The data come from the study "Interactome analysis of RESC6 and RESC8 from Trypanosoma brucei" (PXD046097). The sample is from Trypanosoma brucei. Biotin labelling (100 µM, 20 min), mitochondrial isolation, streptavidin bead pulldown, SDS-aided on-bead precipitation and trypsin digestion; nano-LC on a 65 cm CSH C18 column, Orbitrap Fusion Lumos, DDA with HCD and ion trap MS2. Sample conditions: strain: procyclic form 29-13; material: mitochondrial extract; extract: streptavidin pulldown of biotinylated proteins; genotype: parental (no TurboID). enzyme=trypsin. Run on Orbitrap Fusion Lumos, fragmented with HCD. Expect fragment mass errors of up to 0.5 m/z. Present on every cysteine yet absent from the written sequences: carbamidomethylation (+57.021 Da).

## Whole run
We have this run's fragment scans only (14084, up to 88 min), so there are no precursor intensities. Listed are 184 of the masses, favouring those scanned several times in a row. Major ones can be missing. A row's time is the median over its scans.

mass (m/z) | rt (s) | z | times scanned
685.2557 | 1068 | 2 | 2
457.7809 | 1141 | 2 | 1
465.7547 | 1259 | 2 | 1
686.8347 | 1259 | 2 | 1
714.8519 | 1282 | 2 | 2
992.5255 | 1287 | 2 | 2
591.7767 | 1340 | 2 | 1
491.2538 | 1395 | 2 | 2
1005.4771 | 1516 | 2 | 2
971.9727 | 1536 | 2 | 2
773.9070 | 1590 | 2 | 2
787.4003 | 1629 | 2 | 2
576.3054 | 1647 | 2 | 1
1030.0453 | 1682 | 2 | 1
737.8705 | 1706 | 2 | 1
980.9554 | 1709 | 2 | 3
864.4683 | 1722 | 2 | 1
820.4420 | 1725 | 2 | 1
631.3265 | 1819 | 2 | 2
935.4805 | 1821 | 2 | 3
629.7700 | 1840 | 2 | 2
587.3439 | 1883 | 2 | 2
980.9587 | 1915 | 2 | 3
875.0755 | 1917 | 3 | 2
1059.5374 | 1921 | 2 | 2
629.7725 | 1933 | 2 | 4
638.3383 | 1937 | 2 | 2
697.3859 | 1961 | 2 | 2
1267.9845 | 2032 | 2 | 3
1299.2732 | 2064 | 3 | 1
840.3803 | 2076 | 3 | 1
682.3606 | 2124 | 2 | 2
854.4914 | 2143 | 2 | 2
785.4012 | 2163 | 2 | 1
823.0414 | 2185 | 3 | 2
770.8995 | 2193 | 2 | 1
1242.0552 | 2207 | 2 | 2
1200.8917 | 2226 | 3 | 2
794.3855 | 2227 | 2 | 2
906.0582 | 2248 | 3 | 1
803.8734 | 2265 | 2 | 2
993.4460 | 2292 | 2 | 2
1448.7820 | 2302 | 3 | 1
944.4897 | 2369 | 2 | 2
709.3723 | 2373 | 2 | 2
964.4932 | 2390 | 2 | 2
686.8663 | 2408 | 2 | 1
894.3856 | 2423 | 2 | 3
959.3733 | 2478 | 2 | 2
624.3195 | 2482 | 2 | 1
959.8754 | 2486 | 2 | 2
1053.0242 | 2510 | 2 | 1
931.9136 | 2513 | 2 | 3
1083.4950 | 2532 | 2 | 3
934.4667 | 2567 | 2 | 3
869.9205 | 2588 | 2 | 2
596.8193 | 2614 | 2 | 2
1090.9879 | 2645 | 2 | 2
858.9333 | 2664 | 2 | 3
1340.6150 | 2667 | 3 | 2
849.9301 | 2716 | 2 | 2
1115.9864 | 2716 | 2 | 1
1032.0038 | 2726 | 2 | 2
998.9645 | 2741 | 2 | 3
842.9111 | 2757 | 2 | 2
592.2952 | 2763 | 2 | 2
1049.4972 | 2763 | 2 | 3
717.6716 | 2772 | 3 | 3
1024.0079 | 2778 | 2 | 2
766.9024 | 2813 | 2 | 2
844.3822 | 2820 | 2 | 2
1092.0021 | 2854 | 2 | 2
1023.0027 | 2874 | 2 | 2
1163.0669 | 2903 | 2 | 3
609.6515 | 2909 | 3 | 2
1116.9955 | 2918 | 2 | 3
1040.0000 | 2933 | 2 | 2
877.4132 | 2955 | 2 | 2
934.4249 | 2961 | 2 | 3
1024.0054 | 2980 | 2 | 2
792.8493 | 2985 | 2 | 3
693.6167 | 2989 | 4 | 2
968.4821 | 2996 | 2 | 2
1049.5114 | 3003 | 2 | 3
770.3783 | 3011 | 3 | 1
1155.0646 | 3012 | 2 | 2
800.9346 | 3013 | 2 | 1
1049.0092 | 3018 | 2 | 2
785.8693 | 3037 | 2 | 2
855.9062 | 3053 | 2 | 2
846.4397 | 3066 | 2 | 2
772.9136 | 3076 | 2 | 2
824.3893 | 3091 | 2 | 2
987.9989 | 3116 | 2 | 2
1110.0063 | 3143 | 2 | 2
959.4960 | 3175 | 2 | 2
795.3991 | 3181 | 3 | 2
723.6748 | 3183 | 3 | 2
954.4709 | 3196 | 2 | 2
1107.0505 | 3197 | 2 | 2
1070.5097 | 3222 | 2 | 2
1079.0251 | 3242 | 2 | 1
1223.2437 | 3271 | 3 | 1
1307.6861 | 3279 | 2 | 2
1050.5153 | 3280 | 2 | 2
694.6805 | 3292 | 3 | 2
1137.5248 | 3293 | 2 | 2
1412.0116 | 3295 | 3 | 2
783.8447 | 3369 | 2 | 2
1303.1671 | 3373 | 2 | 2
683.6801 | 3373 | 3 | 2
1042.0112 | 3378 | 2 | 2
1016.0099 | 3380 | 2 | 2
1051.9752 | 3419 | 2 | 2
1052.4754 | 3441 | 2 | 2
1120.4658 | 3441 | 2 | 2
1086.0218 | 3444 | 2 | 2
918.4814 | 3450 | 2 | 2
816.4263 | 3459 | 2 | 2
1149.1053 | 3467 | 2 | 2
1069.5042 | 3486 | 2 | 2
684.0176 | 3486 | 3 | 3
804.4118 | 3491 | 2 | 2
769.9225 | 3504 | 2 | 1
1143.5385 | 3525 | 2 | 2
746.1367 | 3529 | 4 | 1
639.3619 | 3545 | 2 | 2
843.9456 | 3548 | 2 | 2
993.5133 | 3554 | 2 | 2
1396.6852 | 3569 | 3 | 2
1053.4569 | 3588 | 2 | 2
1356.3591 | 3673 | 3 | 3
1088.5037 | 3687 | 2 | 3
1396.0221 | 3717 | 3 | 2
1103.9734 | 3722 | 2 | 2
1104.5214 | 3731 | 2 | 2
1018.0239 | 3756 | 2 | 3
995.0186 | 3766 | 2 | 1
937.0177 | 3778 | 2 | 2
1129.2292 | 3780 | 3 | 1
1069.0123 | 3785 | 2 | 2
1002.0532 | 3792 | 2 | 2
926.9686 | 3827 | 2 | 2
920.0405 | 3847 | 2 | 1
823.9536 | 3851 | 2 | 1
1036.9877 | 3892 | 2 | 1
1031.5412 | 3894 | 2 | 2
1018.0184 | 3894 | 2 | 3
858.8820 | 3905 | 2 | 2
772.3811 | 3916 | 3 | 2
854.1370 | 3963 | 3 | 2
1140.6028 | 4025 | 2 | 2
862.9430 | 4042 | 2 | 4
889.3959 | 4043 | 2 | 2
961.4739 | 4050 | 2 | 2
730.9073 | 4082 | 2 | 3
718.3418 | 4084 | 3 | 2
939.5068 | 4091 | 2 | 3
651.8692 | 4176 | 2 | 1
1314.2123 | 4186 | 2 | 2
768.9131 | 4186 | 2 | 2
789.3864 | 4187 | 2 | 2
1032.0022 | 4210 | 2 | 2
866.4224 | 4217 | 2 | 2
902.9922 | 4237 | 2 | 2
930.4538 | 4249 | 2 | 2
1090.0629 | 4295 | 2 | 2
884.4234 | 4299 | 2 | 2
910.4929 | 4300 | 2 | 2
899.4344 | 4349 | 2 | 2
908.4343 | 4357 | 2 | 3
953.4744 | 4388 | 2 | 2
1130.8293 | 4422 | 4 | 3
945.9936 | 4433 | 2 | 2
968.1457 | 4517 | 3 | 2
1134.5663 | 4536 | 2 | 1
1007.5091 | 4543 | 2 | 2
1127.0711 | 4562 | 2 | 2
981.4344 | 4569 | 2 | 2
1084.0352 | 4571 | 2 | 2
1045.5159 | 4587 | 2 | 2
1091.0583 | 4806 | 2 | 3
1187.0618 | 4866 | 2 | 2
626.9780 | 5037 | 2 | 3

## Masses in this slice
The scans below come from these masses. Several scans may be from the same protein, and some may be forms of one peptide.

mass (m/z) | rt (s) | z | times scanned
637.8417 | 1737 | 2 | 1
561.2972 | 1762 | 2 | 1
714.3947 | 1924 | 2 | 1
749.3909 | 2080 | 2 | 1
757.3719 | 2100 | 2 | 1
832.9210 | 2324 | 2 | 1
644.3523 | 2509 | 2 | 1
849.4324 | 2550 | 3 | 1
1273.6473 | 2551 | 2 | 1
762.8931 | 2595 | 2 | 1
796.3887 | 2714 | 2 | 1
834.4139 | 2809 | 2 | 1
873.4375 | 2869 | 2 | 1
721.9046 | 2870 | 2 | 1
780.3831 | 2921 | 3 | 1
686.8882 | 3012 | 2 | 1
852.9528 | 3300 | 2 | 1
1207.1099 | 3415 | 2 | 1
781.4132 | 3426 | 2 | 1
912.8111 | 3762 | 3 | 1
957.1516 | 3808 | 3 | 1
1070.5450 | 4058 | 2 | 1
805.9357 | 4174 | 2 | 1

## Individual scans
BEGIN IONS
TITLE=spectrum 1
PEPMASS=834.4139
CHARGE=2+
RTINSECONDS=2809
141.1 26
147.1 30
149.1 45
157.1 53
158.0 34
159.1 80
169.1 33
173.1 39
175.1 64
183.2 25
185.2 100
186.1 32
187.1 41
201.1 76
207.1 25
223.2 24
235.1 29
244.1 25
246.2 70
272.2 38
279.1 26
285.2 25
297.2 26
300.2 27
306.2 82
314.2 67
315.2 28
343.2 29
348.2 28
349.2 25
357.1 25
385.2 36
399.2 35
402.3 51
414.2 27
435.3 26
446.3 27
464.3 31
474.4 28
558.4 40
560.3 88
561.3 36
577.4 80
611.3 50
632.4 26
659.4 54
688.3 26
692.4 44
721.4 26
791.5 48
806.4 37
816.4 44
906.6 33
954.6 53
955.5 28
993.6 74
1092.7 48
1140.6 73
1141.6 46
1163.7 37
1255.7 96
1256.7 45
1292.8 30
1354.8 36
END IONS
Putative peptide: IAEVDGEYVDITSTR
How sure: 99%
Marked peaks: 157.1 is a2 or y1-H2O, 175.1 is y1, 185.2 is b2, 297.2 is b3-NH3, 314.2 is b3, 446.3 is y4-H2O, 464.3 is y4, 577.4 is y5, 692.4 is y6, 791.5 is y7, 954.6 is y8, 955.5 is y8 isotope, 1140.6 is y10, 1141.6 is y10 isotope, 1255.7 is y11, 1256.7 is y11 isotope, 1354.8 is y12

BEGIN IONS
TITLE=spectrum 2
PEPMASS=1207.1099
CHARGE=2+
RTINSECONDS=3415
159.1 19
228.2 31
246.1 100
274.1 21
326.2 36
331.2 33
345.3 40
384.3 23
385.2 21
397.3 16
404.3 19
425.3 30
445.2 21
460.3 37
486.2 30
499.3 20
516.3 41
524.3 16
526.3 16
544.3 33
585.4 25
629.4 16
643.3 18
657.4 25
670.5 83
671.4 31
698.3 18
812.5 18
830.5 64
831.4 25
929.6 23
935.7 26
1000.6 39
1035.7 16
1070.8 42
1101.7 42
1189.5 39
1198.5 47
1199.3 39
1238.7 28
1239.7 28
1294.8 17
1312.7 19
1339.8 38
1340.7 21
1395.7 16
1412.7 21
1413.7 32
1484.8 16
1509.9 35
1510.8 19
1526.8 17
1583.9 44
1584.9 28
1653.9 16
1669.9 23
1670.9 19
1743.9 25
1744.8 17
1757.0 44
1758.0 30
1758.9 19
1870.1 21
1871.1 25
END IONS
Putative peptide: CIGGGVLSCGLTHTAVCPLDVVK
How sure: 99%
Marked peaks: 228.2 is y2-H2O, 246.1 is a2 or y2, 274.1 is b2, 331.2 is b3, 345.3 is y3, 445.2 is b5, 460.3 is y4, 516.3 is a6, 526.3 is b6-H2O, 544.3 is b6, 629.4 is a7, 657.4 is b7, 670.5 is y6, 671.4 is y6 isotope, 812.5 is y7-H2O, 830.5 is y7, 831.4 is y7 isotope, 929.6 is y8, 935.7 is y17^2, 1000.6 is y9, 1070.8 is y21^2, 1101.7 is y10, 1198.5 is p-H2O^2, 1238.7 is y11, 1239.7 is y11 isotope, 1312.7 is b13, 1339.8 is y12, 1340.7 is y12 isotope, 1395.7 is b14-H2O, 1413.7 is b14, 1484.8 is b15, 1509.9 is y14, 1510.8 is y14 isotope, 1583.9 is b16, 1584.9 is b16 isotope, 1669.9 is y15, 1670.9 is y15 isotope, 1743.9 is b17, 1744.8 is b17 isotope, 1757.0 is y16, 1758.0 is y16 isotope, 1870.1 is y17, 1871.1 is y17 isotope

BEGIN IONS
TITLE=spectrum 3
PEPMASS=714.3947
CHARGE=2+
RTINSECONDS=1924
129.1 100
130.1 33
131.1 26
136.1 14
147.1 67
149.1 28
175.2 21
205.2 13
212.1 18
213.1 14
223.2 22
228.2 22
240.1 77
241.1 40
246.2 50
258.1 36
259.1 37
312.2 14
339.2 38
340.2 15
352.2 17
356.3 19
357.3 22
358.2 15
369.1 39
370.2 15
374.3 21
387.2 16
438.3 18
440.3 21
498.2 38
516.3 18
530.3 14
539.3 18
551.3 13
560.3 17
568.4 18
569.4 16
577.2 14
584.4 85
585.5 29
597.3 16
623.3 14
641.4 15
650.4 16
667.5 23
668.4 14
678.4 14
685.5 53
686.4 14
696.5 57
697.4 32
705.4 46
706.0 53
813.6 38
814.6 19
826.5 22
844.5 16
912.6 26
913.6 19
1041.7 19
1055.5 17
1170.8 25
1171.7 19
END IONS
Putative peptide: EQEEVKTPLQVK
How sure: 99%
Marked peaks: 129.1 is y1-H2O, 147.1 is y1, 228.2 is y2-H2O, 240.1 is b2-H2O, 246.2 is y2, 258.1 is b2, 356.3 is y3-H2O, 357.3 is y3-NH3, 369.1 is b3-H2O, 374.3 is y3, 387.2 is b3, 498.2 is b4-H2O, 516.3 is b4, 584.4 is y5, 585.5 is y5 isotope, 597.3 is b5-H2O, 667.5 is y6-H2O, 685.5 is y6, 686.4 is y6 isotope, 705.4 is p-H2O^2, 813.6 is y7, 814.6 is y7 isotope, 826.5 is b7-H2O, 844.5 is b7, 912.6 is y8, 913.6 is y8 isotope, 1041.7 is y9, 1170.8 is y10, 1171.7 is y10 isotope

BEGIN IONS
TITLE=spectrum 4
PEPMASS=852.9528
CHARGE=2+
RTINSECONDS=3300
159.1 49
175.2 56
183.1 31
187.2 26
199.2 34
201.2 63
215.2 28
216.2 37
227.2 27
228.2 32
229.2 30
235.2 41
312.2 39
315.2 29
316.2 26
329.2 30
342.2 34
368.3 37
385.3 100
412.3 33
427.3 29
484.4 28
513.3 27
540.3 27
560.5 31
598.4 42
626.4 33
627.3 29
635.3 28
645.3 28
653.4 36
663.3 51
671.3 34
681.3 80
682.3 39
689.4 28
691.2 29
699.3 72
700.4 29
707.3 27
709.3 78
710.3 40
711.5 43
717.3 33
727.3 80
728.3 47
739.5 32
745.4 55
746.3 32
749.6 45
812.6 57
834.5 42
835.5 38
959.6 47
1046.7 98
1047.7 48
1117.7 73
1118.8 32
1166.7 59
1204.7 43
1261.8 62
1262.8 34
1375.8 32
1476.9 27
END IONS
Putative peptide: EVTNGSASFTLNVPLR
How sure: 99%
Marked peaks: 175.2 is y1, 201.2 is a2, 229.2 is b2, 312.2 is b3-H2O, 385.3 is y3, 427.3 is b4-NH3, 484.4 is y4, 598.4 is y5, 711.5 is y6, 812.6 is y7, 959.6 is y8, 1046.7 is y9, 1047.7 is y9 isotope, 1117.7 is y10, 1118.8 is y10 isotope, 1204.7 is y11, 1261.8 is y12, 1262.8 is y12 isotope, 1375.8 is y13, 1476.9 is y14

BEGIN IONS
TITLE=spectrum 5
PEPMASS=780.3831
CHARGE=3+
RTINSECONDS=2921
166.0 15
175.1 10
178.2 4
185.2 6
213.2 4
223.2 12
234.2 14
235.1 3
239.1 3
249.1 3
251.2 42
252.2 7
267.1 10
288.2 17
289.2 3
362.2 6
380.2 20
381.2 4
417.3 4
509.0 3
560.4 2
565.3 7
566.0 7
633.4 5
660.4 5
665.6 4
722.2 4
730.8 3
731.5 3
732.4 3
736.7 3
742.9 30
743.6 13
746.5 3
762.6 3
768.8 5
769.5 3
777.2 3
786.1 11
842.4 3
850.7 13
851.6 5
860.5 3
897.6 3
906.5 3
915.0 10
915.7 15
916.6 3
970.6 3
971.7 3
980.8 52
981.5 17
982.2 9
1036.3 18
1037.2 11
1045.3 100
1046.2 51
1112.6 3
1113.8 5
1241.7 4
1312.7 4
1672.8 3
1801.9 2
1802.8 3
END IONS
Putative peptide: LHEMEEQLAELRAENEELR
How sure: 99%
Marked peaks: 175.1 is y1, 223.2 is a2, 234.2 is b2-NH3, 251.2 is b2, 288.2 is y2, 362.2 is b3-H2O, 380.2 is b3, 381.2 is b3 isotope, 417.3 is y3, 509.0 is y8^2, 565.3 is y9^2, 660.4 is y5, 665.6 is y11^2, 731.5 is b12-H2O^2, 742.9 is y18^3, 769.5 is b6, 786.1 is y13^2, 842.4 is y7-H2O, 850.7 is y14^2, 860.5 is y7, 915.0 is y15^2, 971.7 is y16-H2O^2, 980.8 is y16^2, 1036.3 is y17-H2O^2 or y17-NH3^2, 1045.3 is y17^2, 1112.6 is y9-NH3, 1113.8 is y18^2, 1241.7 is y10-NH3, 1312.7 is y11-NH3

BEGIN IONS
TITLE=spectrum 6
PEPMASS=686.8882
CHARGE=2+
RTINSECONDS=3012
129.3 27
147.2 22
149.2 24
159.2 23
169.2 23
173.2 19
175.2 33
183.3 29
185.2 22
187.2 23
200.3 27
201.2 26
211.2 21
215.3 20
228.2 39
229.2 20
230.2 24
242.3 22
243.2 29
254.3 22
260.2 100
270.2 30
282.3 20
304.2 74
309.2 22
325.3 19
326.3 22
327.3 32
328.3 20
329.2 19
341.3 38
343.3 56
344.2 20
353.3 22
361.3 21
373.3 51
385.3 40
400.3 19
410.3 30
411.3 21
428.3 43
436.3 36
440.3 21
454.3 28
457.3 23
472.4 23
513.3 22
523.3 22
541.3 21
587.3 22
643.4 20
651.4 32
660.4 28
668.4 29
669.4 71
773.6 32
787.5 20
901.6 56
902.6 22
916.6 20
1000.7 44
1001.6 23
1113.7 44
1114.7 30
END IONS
Putative peptide: MQLVQLLKDER
How sure: 99%
Marked peaks: 175.2 is y1, 242.3 is b2-H2O, 243.2 is b2-NH3, 260.2 is b2, 304.2 is y2, 373.3 is b3, 454.3 is b4-H2O, 472.4 is b4, 643.4 is y5-NH3, 660.4 is y5, 773.6 is y6, 901.6 is y7, 902.6 is y7 isotope, 1000.7 is y8, 1001.6 is y8 isotope, 1113.7 is y9, 1114.7 is y9 isotope

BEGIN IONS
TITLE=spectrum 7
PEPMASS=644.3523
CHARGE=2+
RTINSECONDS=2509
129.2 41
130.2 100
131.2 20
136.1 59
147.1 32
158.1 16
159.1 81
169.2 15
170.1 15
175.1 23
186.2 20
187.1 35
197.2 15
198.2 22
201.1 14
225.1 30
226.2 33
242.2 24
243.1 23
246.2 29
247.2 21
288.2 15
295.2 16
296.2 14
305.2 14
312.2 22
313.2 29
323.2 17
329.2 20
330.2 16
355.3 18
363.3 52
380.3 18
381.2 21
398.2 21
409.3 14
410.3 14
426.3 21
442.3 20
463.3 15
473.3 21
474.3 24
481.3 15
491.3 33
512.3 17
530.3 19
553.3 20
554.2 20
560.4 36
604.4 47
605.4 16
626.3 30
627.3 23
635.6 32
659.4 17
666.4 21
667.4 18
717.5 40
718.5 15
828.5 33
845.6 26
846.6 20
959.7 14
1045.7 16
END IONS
Putative peptide: QNSLQLLQSEK
How sure: 99%
Marked peaks: 129.2 is y1-H2O, 130.2 is y1-NH3, 147.1 is y1, 225.1 is b2-H2O, 226.2 is b2-NH3, 243.1 is b2, 312.2 is b3-H2O, 313.2 is b3-NH3, 330.2 is b3, 363.3 is y3, 426.3 is b4-NH3, 473.3 is y4-H2O, 474.3 is y4-NH3, 491.3 is y4, 553.3 is b5-H2O, 604.4 is y5, 605.4 is y5 isotope, 635.6 is p-H2O^2, 666.4 is b6-H2O, 717.5 is y6, 718.5 is y6 isotope, 828.5 is y7-NH3, 845.6 is y7, 1045.7 is y9

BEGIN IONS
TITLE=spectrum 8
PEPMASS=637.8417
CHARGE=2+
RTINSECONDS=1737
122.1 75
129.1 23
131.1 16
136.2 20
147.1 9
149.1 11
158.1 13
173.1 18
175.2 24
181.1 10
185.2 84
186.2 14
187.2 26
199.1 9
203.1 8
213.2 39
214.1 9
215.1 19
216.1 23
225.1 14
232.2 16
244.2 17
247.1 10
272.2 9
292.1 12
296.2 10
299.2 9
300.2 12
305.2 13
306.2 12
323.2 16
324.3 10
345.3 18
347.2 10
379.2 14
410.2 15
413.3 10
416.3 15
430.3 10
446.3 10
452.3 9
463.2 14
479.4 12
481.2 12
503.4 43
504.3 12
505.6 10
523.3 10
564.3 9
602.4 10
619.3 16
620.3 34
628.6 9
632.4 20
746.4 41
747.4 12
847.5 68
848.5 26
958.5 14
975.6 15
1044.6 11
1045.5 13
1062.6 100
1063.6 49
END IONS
Putative peptide: VLSQTNESALGR
How sure: 99%
Marked peaks: 158.1 is y1-NH3, 175.2 is y1, 185.2 is a2, 213.2 is b2, 232.2 is y2, 272.2 is a3, 300.2 is b3, 345.3 is y3, 410.2 is b4-H2O, 416.3 is y4, 503.4 is y5, 504.3 is y5 isotope, 632.4 is y6, 746.4 is y7, 747.4 is y7 isotope, 847.5 is y8, 848.5 is y8 isotope, 958.5 is y9-NH3, 975.6 is y9, 1044.6 is y10-H2O, 1045.5 is y10-NH3, 1062.6 is y10, 1063.6 is y10 isotope

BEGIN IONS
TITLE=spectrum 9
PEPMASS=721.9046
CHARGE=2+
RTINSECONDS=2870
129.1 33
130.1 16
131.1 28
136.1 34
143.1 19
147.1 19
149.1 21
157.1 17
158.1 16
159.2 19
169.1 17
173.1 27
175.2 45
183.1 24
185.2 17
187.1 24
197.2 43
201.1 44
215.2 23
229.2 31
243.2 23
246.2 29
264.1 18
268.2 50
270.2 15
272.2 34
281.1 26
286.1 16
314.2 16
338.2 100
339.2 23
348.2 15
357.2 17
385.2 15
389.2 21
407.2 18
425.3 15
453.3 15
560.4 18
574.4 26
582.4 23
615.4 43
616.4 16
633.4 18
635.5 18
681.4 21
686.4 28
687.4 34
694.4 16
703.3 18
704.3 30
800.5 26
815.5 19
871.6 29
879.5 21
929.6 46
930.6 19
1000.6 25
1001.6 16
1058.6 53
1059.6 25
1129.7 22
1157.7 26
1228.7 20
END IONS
Putative peptide: LTAVENQLNTLAR
How sure: 99%
Marked peaks: 157.1 is y1-H2O, 175.2 is y1, 187.1 is a2, 197.2 is b2-H2O, 215.2 is b2, 229.2 is y2-NH3, 246.2 is y2, 268.2 is b3-H2O, 286.1 is b3, 357.2 is a4, 385.2 is b4, 574.4 is y5, 687.4 is y6, 815.5 is y7, 929.6 is y8, 930.6 is y8 isotope, 1058.6 is y9, 1059.6 is y9 isotope, 1157.7 is y10, 1228.7 is y11

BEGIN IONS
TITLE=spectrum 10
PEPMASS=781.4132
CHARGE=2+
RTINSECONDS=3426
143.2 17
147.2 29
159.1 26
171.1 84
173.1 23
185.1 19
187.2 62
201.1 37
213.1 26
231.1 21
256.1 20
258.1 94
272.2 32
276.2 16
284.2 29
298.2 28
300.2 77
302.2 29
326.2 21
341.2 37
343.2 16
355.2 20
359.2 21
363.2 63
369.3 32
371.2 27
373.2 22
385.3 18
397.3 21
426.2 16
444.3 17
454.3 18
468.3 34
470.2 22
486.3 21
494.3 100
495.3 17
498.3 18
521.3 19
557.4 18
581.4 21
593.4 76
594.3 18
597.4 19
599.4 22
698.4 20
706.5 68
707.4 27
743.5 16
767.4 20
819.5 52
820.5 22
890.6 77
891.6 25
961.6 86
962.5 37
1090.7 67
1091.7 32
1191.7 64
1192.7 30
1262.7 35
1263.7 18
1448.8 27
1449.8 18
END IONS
Putative peptide: IGEATEAALLVMSEK
How sure: 99%
Marked peaks: 143.2 is a2, 147.2 is y1, 171.1 is b2, 272.2 is a3, 276.2 is y2, 300.2 is b3, 343.2 is a4, 363.2 is y3, 371.2 is b4, 444.3 is a5, 454.3 is b5-H2O, 494.3 is y4, 495.3 is y4 isotope, 593.4 is y5, 594.3 is y5 isotope, 706.5 is y6, 707.4 is y6 isotope, 743.5 is b8, 819.5 is y7, 820.5 is y7 isotope, 890.6 is y8, 891.6 is y8 isotope, 961.6 is y9, 962.5 is y9 isotope, 1090.7 is y10, 1091.7 is y10 isotope, 1191.7 is y11, 1192.7 is y11 isotope, 1262.7 is y12, 1263.7 is y12 isotope, 1448.8 is y14, 1449.8 is y14 isotope

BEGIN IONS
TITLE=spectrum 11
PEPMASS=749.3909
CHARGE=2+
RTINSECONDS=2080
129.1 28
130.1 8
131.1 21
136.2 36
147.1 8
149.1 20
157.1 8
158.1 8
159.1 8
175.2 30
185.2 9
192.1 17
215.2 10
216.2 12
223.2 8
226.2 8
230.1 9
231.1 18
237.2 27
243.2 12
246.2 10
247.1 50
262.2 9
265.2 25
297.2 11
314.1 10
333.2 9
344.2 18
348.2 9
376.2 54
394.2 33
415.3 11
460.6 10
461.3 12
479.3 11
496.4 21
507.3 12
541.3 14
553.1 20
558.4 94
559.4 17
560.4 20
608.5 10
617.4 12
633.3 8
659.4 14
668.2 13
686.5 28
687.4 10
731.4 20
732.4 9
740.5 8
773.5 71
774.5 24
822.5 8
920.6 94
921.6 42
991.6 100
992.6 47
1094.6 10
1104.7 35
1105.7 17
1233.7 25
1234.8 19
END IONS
Putative peptide: YTELAFSKPQASR
How sure: 99%
Marked peaks: 157.1 is y1-H2O, 175.2 is y1, 237.2 is a2, 247.1 is b2-H2O, 262.2 is y2, 265.2 is b2, 333.2 is y3, 376.2 is b3-H2O, 394.2 is b3, 461.3 is y4, 479.3 is a4, 496.4 is y9^2, 507.3 is b4, 541.3 is y5-NH3, 553.1 is y10^2, 558.4 is y5, 559.4 is y5 isotope, 560.4 is b5-H2O, 617.4 is y11^2, 668.2 is y12^2, 686.5 is y6, 687.4 is y6 isotope, 740.5 is p-H2O^2, 773.5 is y7, 774.5 is y7 isotope, 920.6 is y8, 921.6 is y8 isotope, 991.6 is y9, 992.6 is y9 isotope, 1104.7 is y10, 1105.7 is y10 isotope, 1233.7 is y11, 1234.8 is y11 isotope

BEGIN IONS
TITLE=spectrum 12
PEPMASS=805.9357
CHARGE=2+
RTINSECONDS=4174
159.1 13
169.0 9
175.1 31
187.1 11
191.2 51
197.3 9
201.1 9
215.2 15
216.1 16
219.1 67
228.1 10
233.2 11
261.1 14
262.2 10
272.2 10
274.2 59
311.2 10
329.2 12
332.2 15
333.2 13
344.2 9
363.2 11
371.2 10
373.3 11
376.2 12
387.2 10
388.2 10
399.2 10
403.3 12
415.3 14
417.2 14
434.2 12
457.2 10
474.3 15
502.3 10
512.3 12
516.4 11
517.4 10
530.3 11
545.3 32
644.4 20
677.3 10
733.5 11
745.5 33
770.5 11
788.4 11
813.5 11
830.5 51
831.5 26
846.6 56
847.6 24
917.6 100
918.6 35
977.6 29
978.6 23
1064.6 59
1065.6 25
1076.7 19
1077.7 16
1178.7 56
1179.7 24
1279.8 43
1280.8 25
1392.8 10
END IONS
Putative peptide: AFLTNFATTVAAEVR
How sure: 99%
Marked peaks: 175.1 is y1, 191.2 is a2, 201.1 is b2-H2O, 219.1 is b2, 274.2 is y2, 332.2 is b3, 373.3 is y7^2, 403.3 is y3, 415.3 is b4-H2O, 474.3 is y4, 530.3 is b5-NH3, 545.3 is y5, 644.4 is y6, 677.3 is b6-NH3, 745.5 is y7, 770.5 is y14^2, 846.6 is y8, 847.6 is y8 isotope, 917.6 is y9, 918.6 is y9 isotope, 1064.6 is y10, 1065.6 is y10 isotope, 1178.7 is y11, 1179.7 is y11 isotope, 1279.8 is y12, 1280.8 is y12 isotope, 1392.8 is y13

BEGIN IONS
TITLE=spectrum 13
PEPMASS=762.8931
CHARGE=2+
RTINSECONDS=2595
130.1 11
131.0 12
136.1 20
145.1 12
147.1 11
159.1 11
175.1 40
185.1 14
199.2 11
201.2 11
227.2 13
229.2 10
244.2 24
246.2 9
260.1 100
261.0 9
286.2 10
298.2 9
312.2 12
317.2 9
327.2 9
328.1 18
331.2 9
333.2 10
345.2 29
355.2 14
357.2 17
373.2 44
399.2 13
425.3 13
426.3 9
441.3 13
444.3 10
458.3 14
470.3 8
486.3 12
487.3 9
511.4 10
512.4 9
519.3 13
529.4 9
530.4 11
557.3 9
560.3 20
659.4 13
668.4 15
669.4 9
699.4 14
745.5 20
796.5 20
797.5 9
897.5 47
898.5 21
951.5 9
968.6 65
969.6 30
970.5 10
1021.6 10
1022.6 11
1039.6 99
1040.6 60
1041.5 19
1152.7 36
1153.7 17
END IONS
Putative peptide: SGDLLAATQNELHR
How sure: 99%
Marked peaks: 145.1 is b2, 175.1 is y1, 260.1 is b3, 312.2 is y2, 345.2 is a4, 355.2 is b4-H2O, 373.2 is b4, 425.3 is y3, 458.3 is a5, 486.3 is b5, 529.4 is a6, 557.3 is b6, 668.4 is y5, 796.5 is y6, 797.5 is y6 isotope, 897.5 is y7, 898.5 is y7 isotope, 951.5 is y8-NH3, 968.6 is y8, 969.6 is y8 isotope, 1021.6 is y9-H2O, 1022.6 is y9-NH3, 1039.6 is y9, 1040.6 is y9 isotope, 1152.7 is y10, 1153.7 is y10 isotope

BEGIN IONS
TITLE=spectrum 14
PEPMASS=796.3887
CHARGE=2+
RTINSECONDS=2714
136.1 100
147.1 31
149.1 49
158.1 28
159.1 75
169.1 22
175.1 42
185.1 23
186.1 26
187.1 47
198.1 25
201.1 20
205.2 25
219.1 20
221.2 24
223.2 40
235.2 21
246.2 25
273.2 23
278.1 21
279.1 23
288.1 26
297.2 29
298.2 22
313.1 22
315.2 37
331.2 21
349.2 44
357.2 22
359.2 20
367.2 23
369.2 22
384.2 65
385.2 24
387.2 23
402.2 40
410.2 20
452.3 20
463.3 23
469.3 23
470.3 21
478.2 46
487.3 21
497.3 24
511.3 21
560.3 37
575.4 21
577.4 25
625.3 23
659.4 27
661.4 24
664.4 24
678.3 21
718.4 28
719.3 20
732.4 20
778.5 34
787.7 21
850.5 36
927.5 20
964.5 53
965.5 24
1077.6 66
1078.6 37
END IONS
Putative peptide: ADQSILNGESVEAMK
How sure: 99%
Marked peaks: 147.1 is y1, 159.1 is a2, 169.1 is b2-H2O, 187.1 is b2, 278.1 is y2, 297.2 is b3-H2O, 315.2 is b3, 331.2 is y3-H2O, 349.2 is y3, 384.2 is b4-H2O, 402.2 is b4, 478.2 is y4, 487.3 is a5, 497.3 is b5-H2O, 560.3 is y5-NH3, 577.4 is y5, 664.4 is y6, 787.7 is p-H2O^2, 850.5 is y8, 964.5 is y9, 965.5 is y9 isotope, 1077.6 is y10, 1078.6 is y10 isotope

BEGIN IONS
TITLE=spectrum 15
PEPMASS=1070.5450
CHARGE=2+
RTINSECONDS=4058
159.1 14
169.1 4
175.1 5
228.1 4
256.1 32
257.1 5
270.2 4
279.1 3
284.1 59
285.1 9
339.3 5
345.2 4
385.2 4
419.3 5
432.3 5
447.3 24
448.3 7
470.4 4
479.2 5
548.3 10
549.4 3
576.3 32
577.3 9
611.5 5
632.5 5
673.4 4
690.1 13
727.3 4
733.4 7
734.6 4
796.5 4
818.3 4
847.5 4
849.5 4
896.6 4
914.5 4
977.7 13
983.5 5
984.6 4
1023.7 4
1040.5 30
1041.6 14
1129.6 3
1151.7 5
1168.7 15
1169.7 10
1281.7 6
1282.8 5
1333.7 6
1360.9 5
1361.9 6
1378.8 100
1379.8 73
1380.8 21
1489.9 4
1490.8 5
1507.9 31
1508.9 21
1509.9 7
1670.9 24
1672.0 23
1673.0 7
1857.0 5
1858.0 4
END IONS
Putative peptide: SVPWYEPLQGSYTSLSGLR
How sure: 99%
Marked peaks: 169.1 is b2-H2O, 175.1 is y1, 256.1 is a3, 270.2 is y2-H2O, 284.1 is b3, 345.2 is y3, 432.3 is y4, 470.4 is b4, 632.5 is y6, 690.1 is y13^2, 733.4 is y7, 896.6 is y8, 977.7 is y17^2, 983.5 is y9, 984.6 is y9 isotope, 1023.7 is y10-NH3, 1040.5 is y10, 1041.6 is y10 isotope, 1151.7 is y11-NH3, 1168.7 is y11, 1169.7 is y11 isotope, 1281.7 is y12, 1282.8 is y12 isotope, 1360.9 is y13-H2O, 1361.9 is y13-NH3, 1378.8 is y13, 1379.8 is y13 isotope, 1489.9 is y14-H2O, 1507.9 is y14, 1670.9 is y15, 1672.0 is y15 isotope, 1857.0 is y16, 1858.0 is y16 isotope

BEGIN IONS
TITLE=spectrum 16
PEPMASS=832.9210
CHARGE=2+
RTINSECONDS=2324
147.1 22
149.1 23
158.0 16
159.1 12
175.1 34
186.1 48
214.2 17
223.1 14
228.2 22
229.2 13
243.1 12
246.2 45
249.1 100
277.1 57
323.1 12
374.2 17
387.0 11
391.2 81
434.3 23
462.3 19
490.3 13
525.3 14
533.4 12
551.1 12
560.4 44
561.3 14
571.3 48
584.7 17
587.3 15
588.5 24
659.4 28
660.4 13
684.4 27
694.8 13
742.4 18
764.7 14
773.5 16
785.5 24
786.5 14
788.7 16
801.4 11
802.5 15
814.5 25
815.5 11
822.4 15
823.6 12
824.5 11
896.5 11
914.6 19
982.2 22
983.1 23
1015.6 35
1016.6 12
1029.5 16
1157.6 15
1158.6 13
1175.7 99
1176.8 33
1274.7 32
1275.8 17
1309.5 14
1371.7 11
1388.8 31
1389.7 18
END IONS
Putative peptide: YLNVCTETLHSTVK
How sure: 99%
Marked peaks: 147.1 is y1, 228.2 is y2-H2O, 246.2 is y2, 249.1 is a2, 277.1 is b2, 374.2 is b3-NH3, 391.2 is b3, 434.3 is y4, 462.3 is a4, 490.3 is b4, 571.3 is y5, 588.5 is y10^2, 684.4 is y6, 785.5 is y7, 786.5 is y7 isotope, 896.5 is y8-H2O, 914.6 is y8, 1015.6 is y9, 1016.6 is y9 isotope, 1157.6 is y10-H2O, 1175.7 is y10, 1176.8 is y10 isotope, 1274.7 is y11, 1275.8 is y11 isotope, 1371.7 is y12-NH3, 1388.8 is y12, 1389.7 is y12 isotope

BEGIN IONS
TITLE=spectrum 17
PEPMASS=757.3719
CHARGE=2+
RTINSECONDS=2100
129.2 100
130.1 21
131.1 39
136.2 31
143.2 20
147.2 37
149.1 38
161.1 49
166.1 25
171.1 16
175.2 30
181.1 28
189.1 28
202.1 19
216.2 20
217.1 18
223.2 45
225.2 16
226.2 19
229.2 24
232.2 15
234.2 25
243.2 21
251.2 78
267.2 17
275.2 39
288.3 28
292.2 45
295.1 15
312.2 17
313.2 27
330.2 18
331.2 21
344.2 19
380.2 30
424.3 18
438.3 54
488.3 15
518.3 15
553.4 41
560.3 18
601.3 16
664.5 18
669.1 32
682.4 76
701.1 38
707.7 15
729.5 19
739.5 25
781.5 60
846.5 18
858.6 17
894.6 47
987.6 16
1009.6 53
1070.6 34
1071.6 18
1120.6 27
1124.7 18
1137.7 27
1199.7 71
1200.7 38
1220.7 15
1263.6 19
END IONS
Against scan 5, the neutral mass is about 825.40 Da lighter. Recurring here: scan 5's b2, b3, y1 and y2. Shifted by that mass, divided by the ion's charge: that scan's y18^2 to 701.1 (y11^2 here).
Putative peptide: LHEM(+15.99)EEQLAELR
How sure: 99%
Marked peaks: 175.2 is y1, 223.2 is a2, 251.2 is b2, 288.3 is y2, 380.2 is b3, 488.3 is y4, 601.3 is y5, 701.1 is y11^2, 729.5 is y6, 858.6 is y7, 987.6 is y8, 1263.6 is y10

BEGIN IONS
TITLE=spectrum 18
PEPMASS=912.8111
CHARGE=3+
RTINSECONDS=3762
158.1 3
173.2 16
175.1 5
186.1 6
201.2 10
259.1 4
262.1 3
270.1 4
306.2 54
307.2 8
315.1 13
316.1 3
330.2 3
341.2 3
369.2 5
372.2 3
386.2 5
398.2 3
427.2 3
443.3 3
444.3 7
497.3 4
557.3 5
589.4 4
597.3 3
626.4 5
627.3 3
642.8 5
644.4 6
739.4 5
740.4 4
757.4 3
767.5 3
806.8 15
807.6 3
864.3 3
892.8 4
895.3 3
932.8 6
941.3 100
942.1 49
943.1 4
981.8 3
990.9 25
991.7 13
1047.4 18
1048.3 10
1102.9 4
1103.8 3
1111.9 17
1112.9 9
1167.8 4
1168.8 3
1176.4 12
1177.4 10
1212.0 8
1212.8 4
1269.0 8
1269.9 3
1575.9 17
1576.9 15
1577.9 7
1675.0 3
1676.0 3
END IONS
Putative peptide: TVNAEELVPGDVVEVAVGNRVPADMR
How sure: 99%
Marked peaks: 173.2 is a2, 175.1 is y1, 201.2 is b2, 306.2 is y2, 315.1 is b3, 369.2 is b4-NH3, 386.2 is b4, 497.3 is b5-H2O, 589.4 is y5, 626.4 is b6-H2O, 644.4 is b6, 739.4 is b7-H2O, 757.4 is b7, 767.5 is b15-H2O^2, 806.8 is y15^2, 864.3 is y16^2, 892.8 is y17^2, 941.3 is y18^2, 990.9 is y19^2, 1047.4 is y20^2, 1111.9 is y21^2, 1176.4 is y22^2, 1212.0 is y23^2, 1269.0 is y24^2

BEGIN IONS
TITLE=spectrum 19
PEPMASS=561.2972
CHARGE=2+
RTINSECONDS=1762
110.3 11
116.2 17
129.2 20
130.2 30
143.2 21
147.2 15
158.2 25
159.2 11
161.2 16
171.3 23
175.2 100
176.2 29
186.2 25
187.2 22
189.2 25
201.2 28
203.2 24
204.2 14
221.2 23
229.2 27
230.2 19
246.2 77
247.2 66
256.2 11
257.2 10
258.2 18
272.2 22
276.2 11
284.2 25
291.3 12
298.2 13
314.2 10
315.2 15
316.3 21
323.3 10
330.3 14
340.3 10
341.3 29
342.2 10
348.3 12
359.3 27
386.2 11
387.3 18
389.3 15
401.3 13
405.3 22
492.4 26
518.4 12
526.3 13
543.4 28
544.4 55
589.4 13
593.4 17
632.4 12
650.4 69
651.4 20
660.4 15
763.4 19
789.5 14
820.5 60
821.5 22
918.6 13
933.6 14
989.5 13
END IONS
Putative peptide: STLGLGTSGGSGK
How sure: 99%
Marked peaks: 129.2 is y1-H2O, 130.2 is y1-NH3, 147.2 is y1, 161.2 is a2, 171.3 is b2-H2O, 186.2 is y2-H2O, 189.2 is b2, 204.2 is y2, 284.2 is b3-H2O, 291.3 is y3, 330.3 is y4-H2O, 341.3 is b4-H2O, 348.3 is y4, 359.3 is b4, 387.3 is y5-H2O, 405.3 is y5, 492.4 is y6, 593.4 is y7, 632.4 is y8-H2O, 650.4 is y8, 651.4 is y8 isotope, 763.4 is y9, 820.5 is y10, 821.5 is y10 isotope, 918.6 is b11, 933.6 is y11

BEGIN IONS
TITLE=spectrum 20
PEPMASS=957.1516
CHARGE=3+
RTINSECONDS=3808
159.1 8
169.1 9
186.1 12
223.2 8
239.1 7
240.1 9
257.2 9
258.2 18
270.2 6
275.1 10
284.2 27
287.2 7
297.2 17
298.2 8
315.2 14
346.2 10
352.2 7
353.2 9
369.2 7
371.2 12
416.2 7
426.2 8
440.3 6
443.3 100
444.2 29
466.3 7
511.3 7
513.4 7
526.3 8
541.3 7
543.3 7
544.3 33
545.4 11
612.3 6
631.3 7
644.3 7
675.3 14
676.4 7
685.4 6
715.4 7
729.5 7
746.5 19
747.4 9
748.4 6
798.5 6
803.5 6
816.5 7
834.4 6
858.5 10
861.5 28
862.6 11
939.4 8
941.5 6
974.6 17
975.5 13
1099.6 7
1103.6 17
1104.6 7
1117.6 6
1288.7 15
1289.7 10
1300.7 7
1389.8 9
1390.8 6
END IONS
Putative peptide: LGLLSSTADTTGLSYTGQELDAMTPAQK
How sure: 98%
Marked peaks: 257.2 is y2-H2O, 258.2 is y2-NH3, 275.1 is y2, 284.2 is b3, 346.2 is y3, 426.2 is y4-NH3, 443.3 is y4, 444.2 is y4 isotope, 466.3 is b5-H2O, 526.3 is y5-H2O, 544.3 is y5, 545.4 is y5 isotope, 675.3 is y6, 676.4 is y6 isotope, 729.5 is y7-NH3, 746.5 is y7, 747.4 is y7 isotope, 858.5 is b9, 861.5 is y8, 862.6 is y8 isotope, 941.5 is b10-H2O, 974.6 is y9, 975.5 is y9 isotope, 1103.6 is y10, 1104.6 is y10 isotope, 1117.6 is b12, 1288.7 is y12, 1289.7 is y12 isotope, 1389.8 is y13, 1390.8 is y13 isotope

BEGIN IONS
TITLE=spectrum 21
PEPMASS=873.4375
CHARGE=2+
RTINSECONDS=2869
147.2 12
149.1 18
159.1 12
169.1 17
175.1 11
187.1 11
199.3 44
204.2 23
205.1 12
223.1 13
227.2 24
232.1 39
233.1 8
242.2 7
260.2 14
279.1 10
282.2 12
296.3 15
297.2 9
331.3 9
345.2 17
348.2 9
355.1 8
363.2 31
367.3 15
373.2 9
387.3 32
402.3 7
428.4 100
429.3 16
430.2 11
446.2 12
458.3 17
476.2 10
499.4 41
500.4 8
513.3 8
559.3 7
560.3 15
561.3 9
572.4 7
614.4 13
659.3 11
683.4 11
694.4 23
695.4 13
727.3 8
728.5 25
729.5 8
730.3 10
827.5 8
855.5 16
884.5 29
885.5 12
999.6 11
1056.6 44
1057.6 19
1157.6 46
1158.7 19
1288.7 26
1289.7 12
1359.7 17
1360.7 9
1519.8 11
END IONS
Putative peptide: LICAMTGDGVNDAPALK
How sure: 99%
Marked peaks: 147.2 is y1, 199.3 is a2, 227.2 is b2, 242.2 is y2-H2O, 260.2 is y2, 331.3 is y3, 387.3 is b3, 428.4 is y4, 429.3 is y4 isotope, 458.3 is b4, 499.4 is y5, 500.4 is y5 isotope, 572.4 is b5-NH3, 614.4 is y6, 728.5 is y7, 730.3 is b7-NH3, 827.5 is y8, 884.5 is y9, 885.5 is y9 isotope, 999.6 is y10, 1056.6 is y11, 1057.6 is y11 isotope, 1157.6 is y12, 1158.7 is y12 isotope, 1288.7 is y13, 1289.7 is y13 isotope, 1359.7 is y14, 1360.7 is y14 isotope, 1519.8 is y15

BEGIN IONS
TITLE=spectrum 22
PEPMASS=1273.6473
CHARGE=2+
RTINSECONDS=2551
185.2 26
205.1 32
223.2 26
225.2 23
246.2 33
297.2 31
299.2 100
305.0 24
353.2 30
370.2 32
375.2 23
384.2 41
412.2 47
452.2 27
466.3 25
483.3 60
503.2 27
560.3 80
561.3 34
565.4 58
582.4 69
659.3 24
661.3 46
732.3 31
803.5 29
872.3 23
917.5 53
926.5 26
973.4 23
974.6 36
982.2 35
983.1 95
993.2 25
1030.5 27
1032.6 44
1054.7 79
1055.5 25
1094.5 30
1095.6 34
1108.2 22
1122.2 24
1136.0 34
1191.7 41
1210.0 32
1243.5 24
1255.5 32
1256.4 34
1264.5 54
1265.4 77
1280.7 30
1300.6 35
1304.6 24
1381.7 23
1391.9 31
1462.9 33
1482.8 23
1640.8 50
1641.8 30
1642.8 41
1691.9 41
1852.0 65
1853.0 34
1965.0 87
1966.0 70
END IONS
Putative peptide: LANIAVLCNDASLHHNAATGQVEK
How sure: 99%
Marked peaks: 185.2 is b2, 299.2 is b3, 375.2 is y3, 412.2 is b4, 466.3 is b5-NH3, 483.3 is b5, 503.2 is y4, 560.3 is y5, 561.3 is y5 isotope, 565.4 is b6-NH3, 582.4 is b6, 661.3 is y6, 732.3 is y7 or y14^2, 803.5 is y8, 917.5 is y9, 926.5 is y17^2, 983.1 is y18^2, 1032.6 is y19^2, 1054.7 is y10, 1055.5 is y10 isotope, 1191.7 is y11, 1264.5 is p-H2O^2, 1304.6 is y12, 1391.9 is y13, 1462.9 is y14, 1691.9 is y16, 1852.0 is y17, 1853.0 is y17 isotope, 1965.0 is y18, 1966.0 is y18 isotope

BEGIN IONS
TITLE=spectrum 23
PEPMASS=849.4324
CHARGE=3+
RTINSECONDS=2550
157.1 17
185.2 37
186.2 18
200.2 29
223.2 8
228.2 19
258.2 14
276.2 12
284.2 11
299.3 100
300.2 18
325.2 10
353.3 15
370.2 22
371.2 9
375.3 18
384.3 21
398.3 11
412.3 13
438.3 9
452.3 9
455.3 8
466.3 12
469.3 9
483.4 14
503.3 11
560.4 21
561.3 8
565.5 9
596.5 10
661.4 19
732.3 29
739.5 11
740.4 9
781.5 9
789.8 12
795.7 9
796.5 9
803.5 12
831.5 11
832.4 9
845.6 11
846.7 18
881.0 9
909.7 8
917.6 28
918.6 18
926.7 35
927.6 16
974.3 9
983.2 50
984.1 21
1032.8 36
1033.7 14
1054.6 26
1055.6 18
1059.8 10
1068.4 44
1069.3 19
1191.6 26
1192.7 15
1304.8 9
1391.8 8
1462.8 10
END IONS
The same neutral mass as scan 22, in a different charge state and at about the same time. The peaks in common include scan 22's y10, y11, y12, y13, y14, y17^2, y18^2 and y19^2.
Putative peptide: LANIAVLCNDASLHHNAATGQVEK
How sure: 99%
Marked peaks: 157.1 is a2, 185.2 is b2, 258.2 is y2-H2O, 276.2 is y2, 299.3 is b3, 375.3 is y3, 384.3 is a4, 412.3 is b4, 466.3 is b5-NH3, 483.4 is b5, 503.3 is y4, 560.4 is y5, 561.3 is y5 isotope, 596.5 is y11^2, 661.4 is y6, 732.3 is y7 or y14^2, 789.8 is y15^2, 803.5 is y8, 846.7 is y16^2, 917.6 is y9 or y17-H2O^2, 926.7 is y17^2, 983.2 is y18^2, 1032.8 is y19^2, 1054.6 is y10, 1055.6 is y10 isotope, 1068.4 is y20^2, 1191.6 is y11, 1192.7 is y11 isotope, 1304.8 is y12, 1391.8 is y13, 1462.8 is y14

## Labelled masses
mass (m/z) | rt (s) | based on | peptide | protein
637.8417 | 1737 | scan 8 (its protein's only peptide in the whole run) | VLSQTNESALGR | 10C8.285 (rests on one peptide)
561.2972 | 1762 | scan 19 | STLGLGTSGGSGK | Mitochondrial carrier protein, putative (Q38DX9)
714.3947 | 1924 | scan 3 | EQEEVKTPLQVK | TBA1
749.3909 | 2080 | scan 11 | YTELAFSKPQASR | ATPF1G
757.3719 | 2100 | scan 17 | LHEM(+15.99)EEQLAELR | Tb07.28B13.760
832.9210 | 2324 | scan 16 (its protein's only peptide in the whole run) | YLNVCTETLHSTVK | Tb427.10.5050 (rests on one peptide)
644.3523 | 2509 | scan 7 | QNSLQLLQSEK | Tb04.29M18.770
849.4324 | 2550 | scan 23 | LANIAVLCNDASLHHNAATGQVEK | a variant or close relative of TBA1
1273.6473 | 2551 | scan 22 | LANIAVLCNDASLHHNAATGQVEK | a variant or close relative of TBA1
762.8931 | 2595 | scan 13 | SGDLLAATQNELHR | Tb08.10J17.130
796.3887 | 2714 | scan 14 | ADQSILNGESVEAMK | TBA1
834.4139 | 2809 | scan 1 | IAEVDGEYVDITSTR | Tb08.10J17.130
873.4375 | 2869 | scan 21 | LICAMTGDGVNDAPALK | TBA1
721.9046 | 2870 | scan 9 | LTAVENQLNTLAR | Tb07.28B13.760
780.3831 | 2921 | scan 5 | LHEMEEQLAELRAENEELR | Tb07.28B13.760
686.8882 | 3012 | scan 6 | MQLVQLLKDER | TBA1
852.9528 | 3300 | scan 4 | EVTNGSASFTLNVPLR | Tb04.2L9.540
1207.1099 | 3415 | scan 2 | CIGGGVLSCGLTHTAVCPLDVVK | Mitochondrial carrier protein, putative (Q38DX9)
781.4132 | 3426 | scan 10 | IGEATEAALLVMSEK | TBA1
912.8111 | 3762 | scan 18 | TVNAEELVPGDVVEVAVGNRVPADMR | TBA1
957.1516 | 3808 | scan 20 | LGLLSSTADTTGLSYTGQELDAMTPAQK | TBA1
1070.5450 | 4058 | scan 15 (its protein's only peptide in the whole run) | SVPWYEPLQGSYTSLSGLR | Methyltransferase (Q4FKJ2) (rests on one peptide)
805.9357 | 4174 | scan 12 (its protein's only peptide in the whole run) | AFLTNFATTVAAEVR | Short-chain dehydrogenase, putative (Q389B9) (rests on one peptide)

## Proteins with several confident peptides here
- Scans 1 and 13: 2 peptides of Uncharacterized protein (Tb08.10J17.130, Q581C5). These scans cover residues 259-287 of its 750 residues.
- Scans 2 and 19: 2 peptides of Mitochondrial carrier protein, putative (Tb09.211.1750, Q38DX9). These scans cover residues 27-49 and 304-316 of its 317 residues.
- Scans 3, 6, 10, 14, 18, 20, 21, 22 and 23: 8 peptides of Probable calcium-transporting ATPase (TBA1, P35315) or of its close relatives.
- Scans 5, 9 and 17: 3 peptides of Flagellar attachment zone protein 1 conserved domain-containing protein (Tb07.28B13.760, Q57WE8). These scans cover residues 992-1010 and 2636-2648 of its 4334 residues.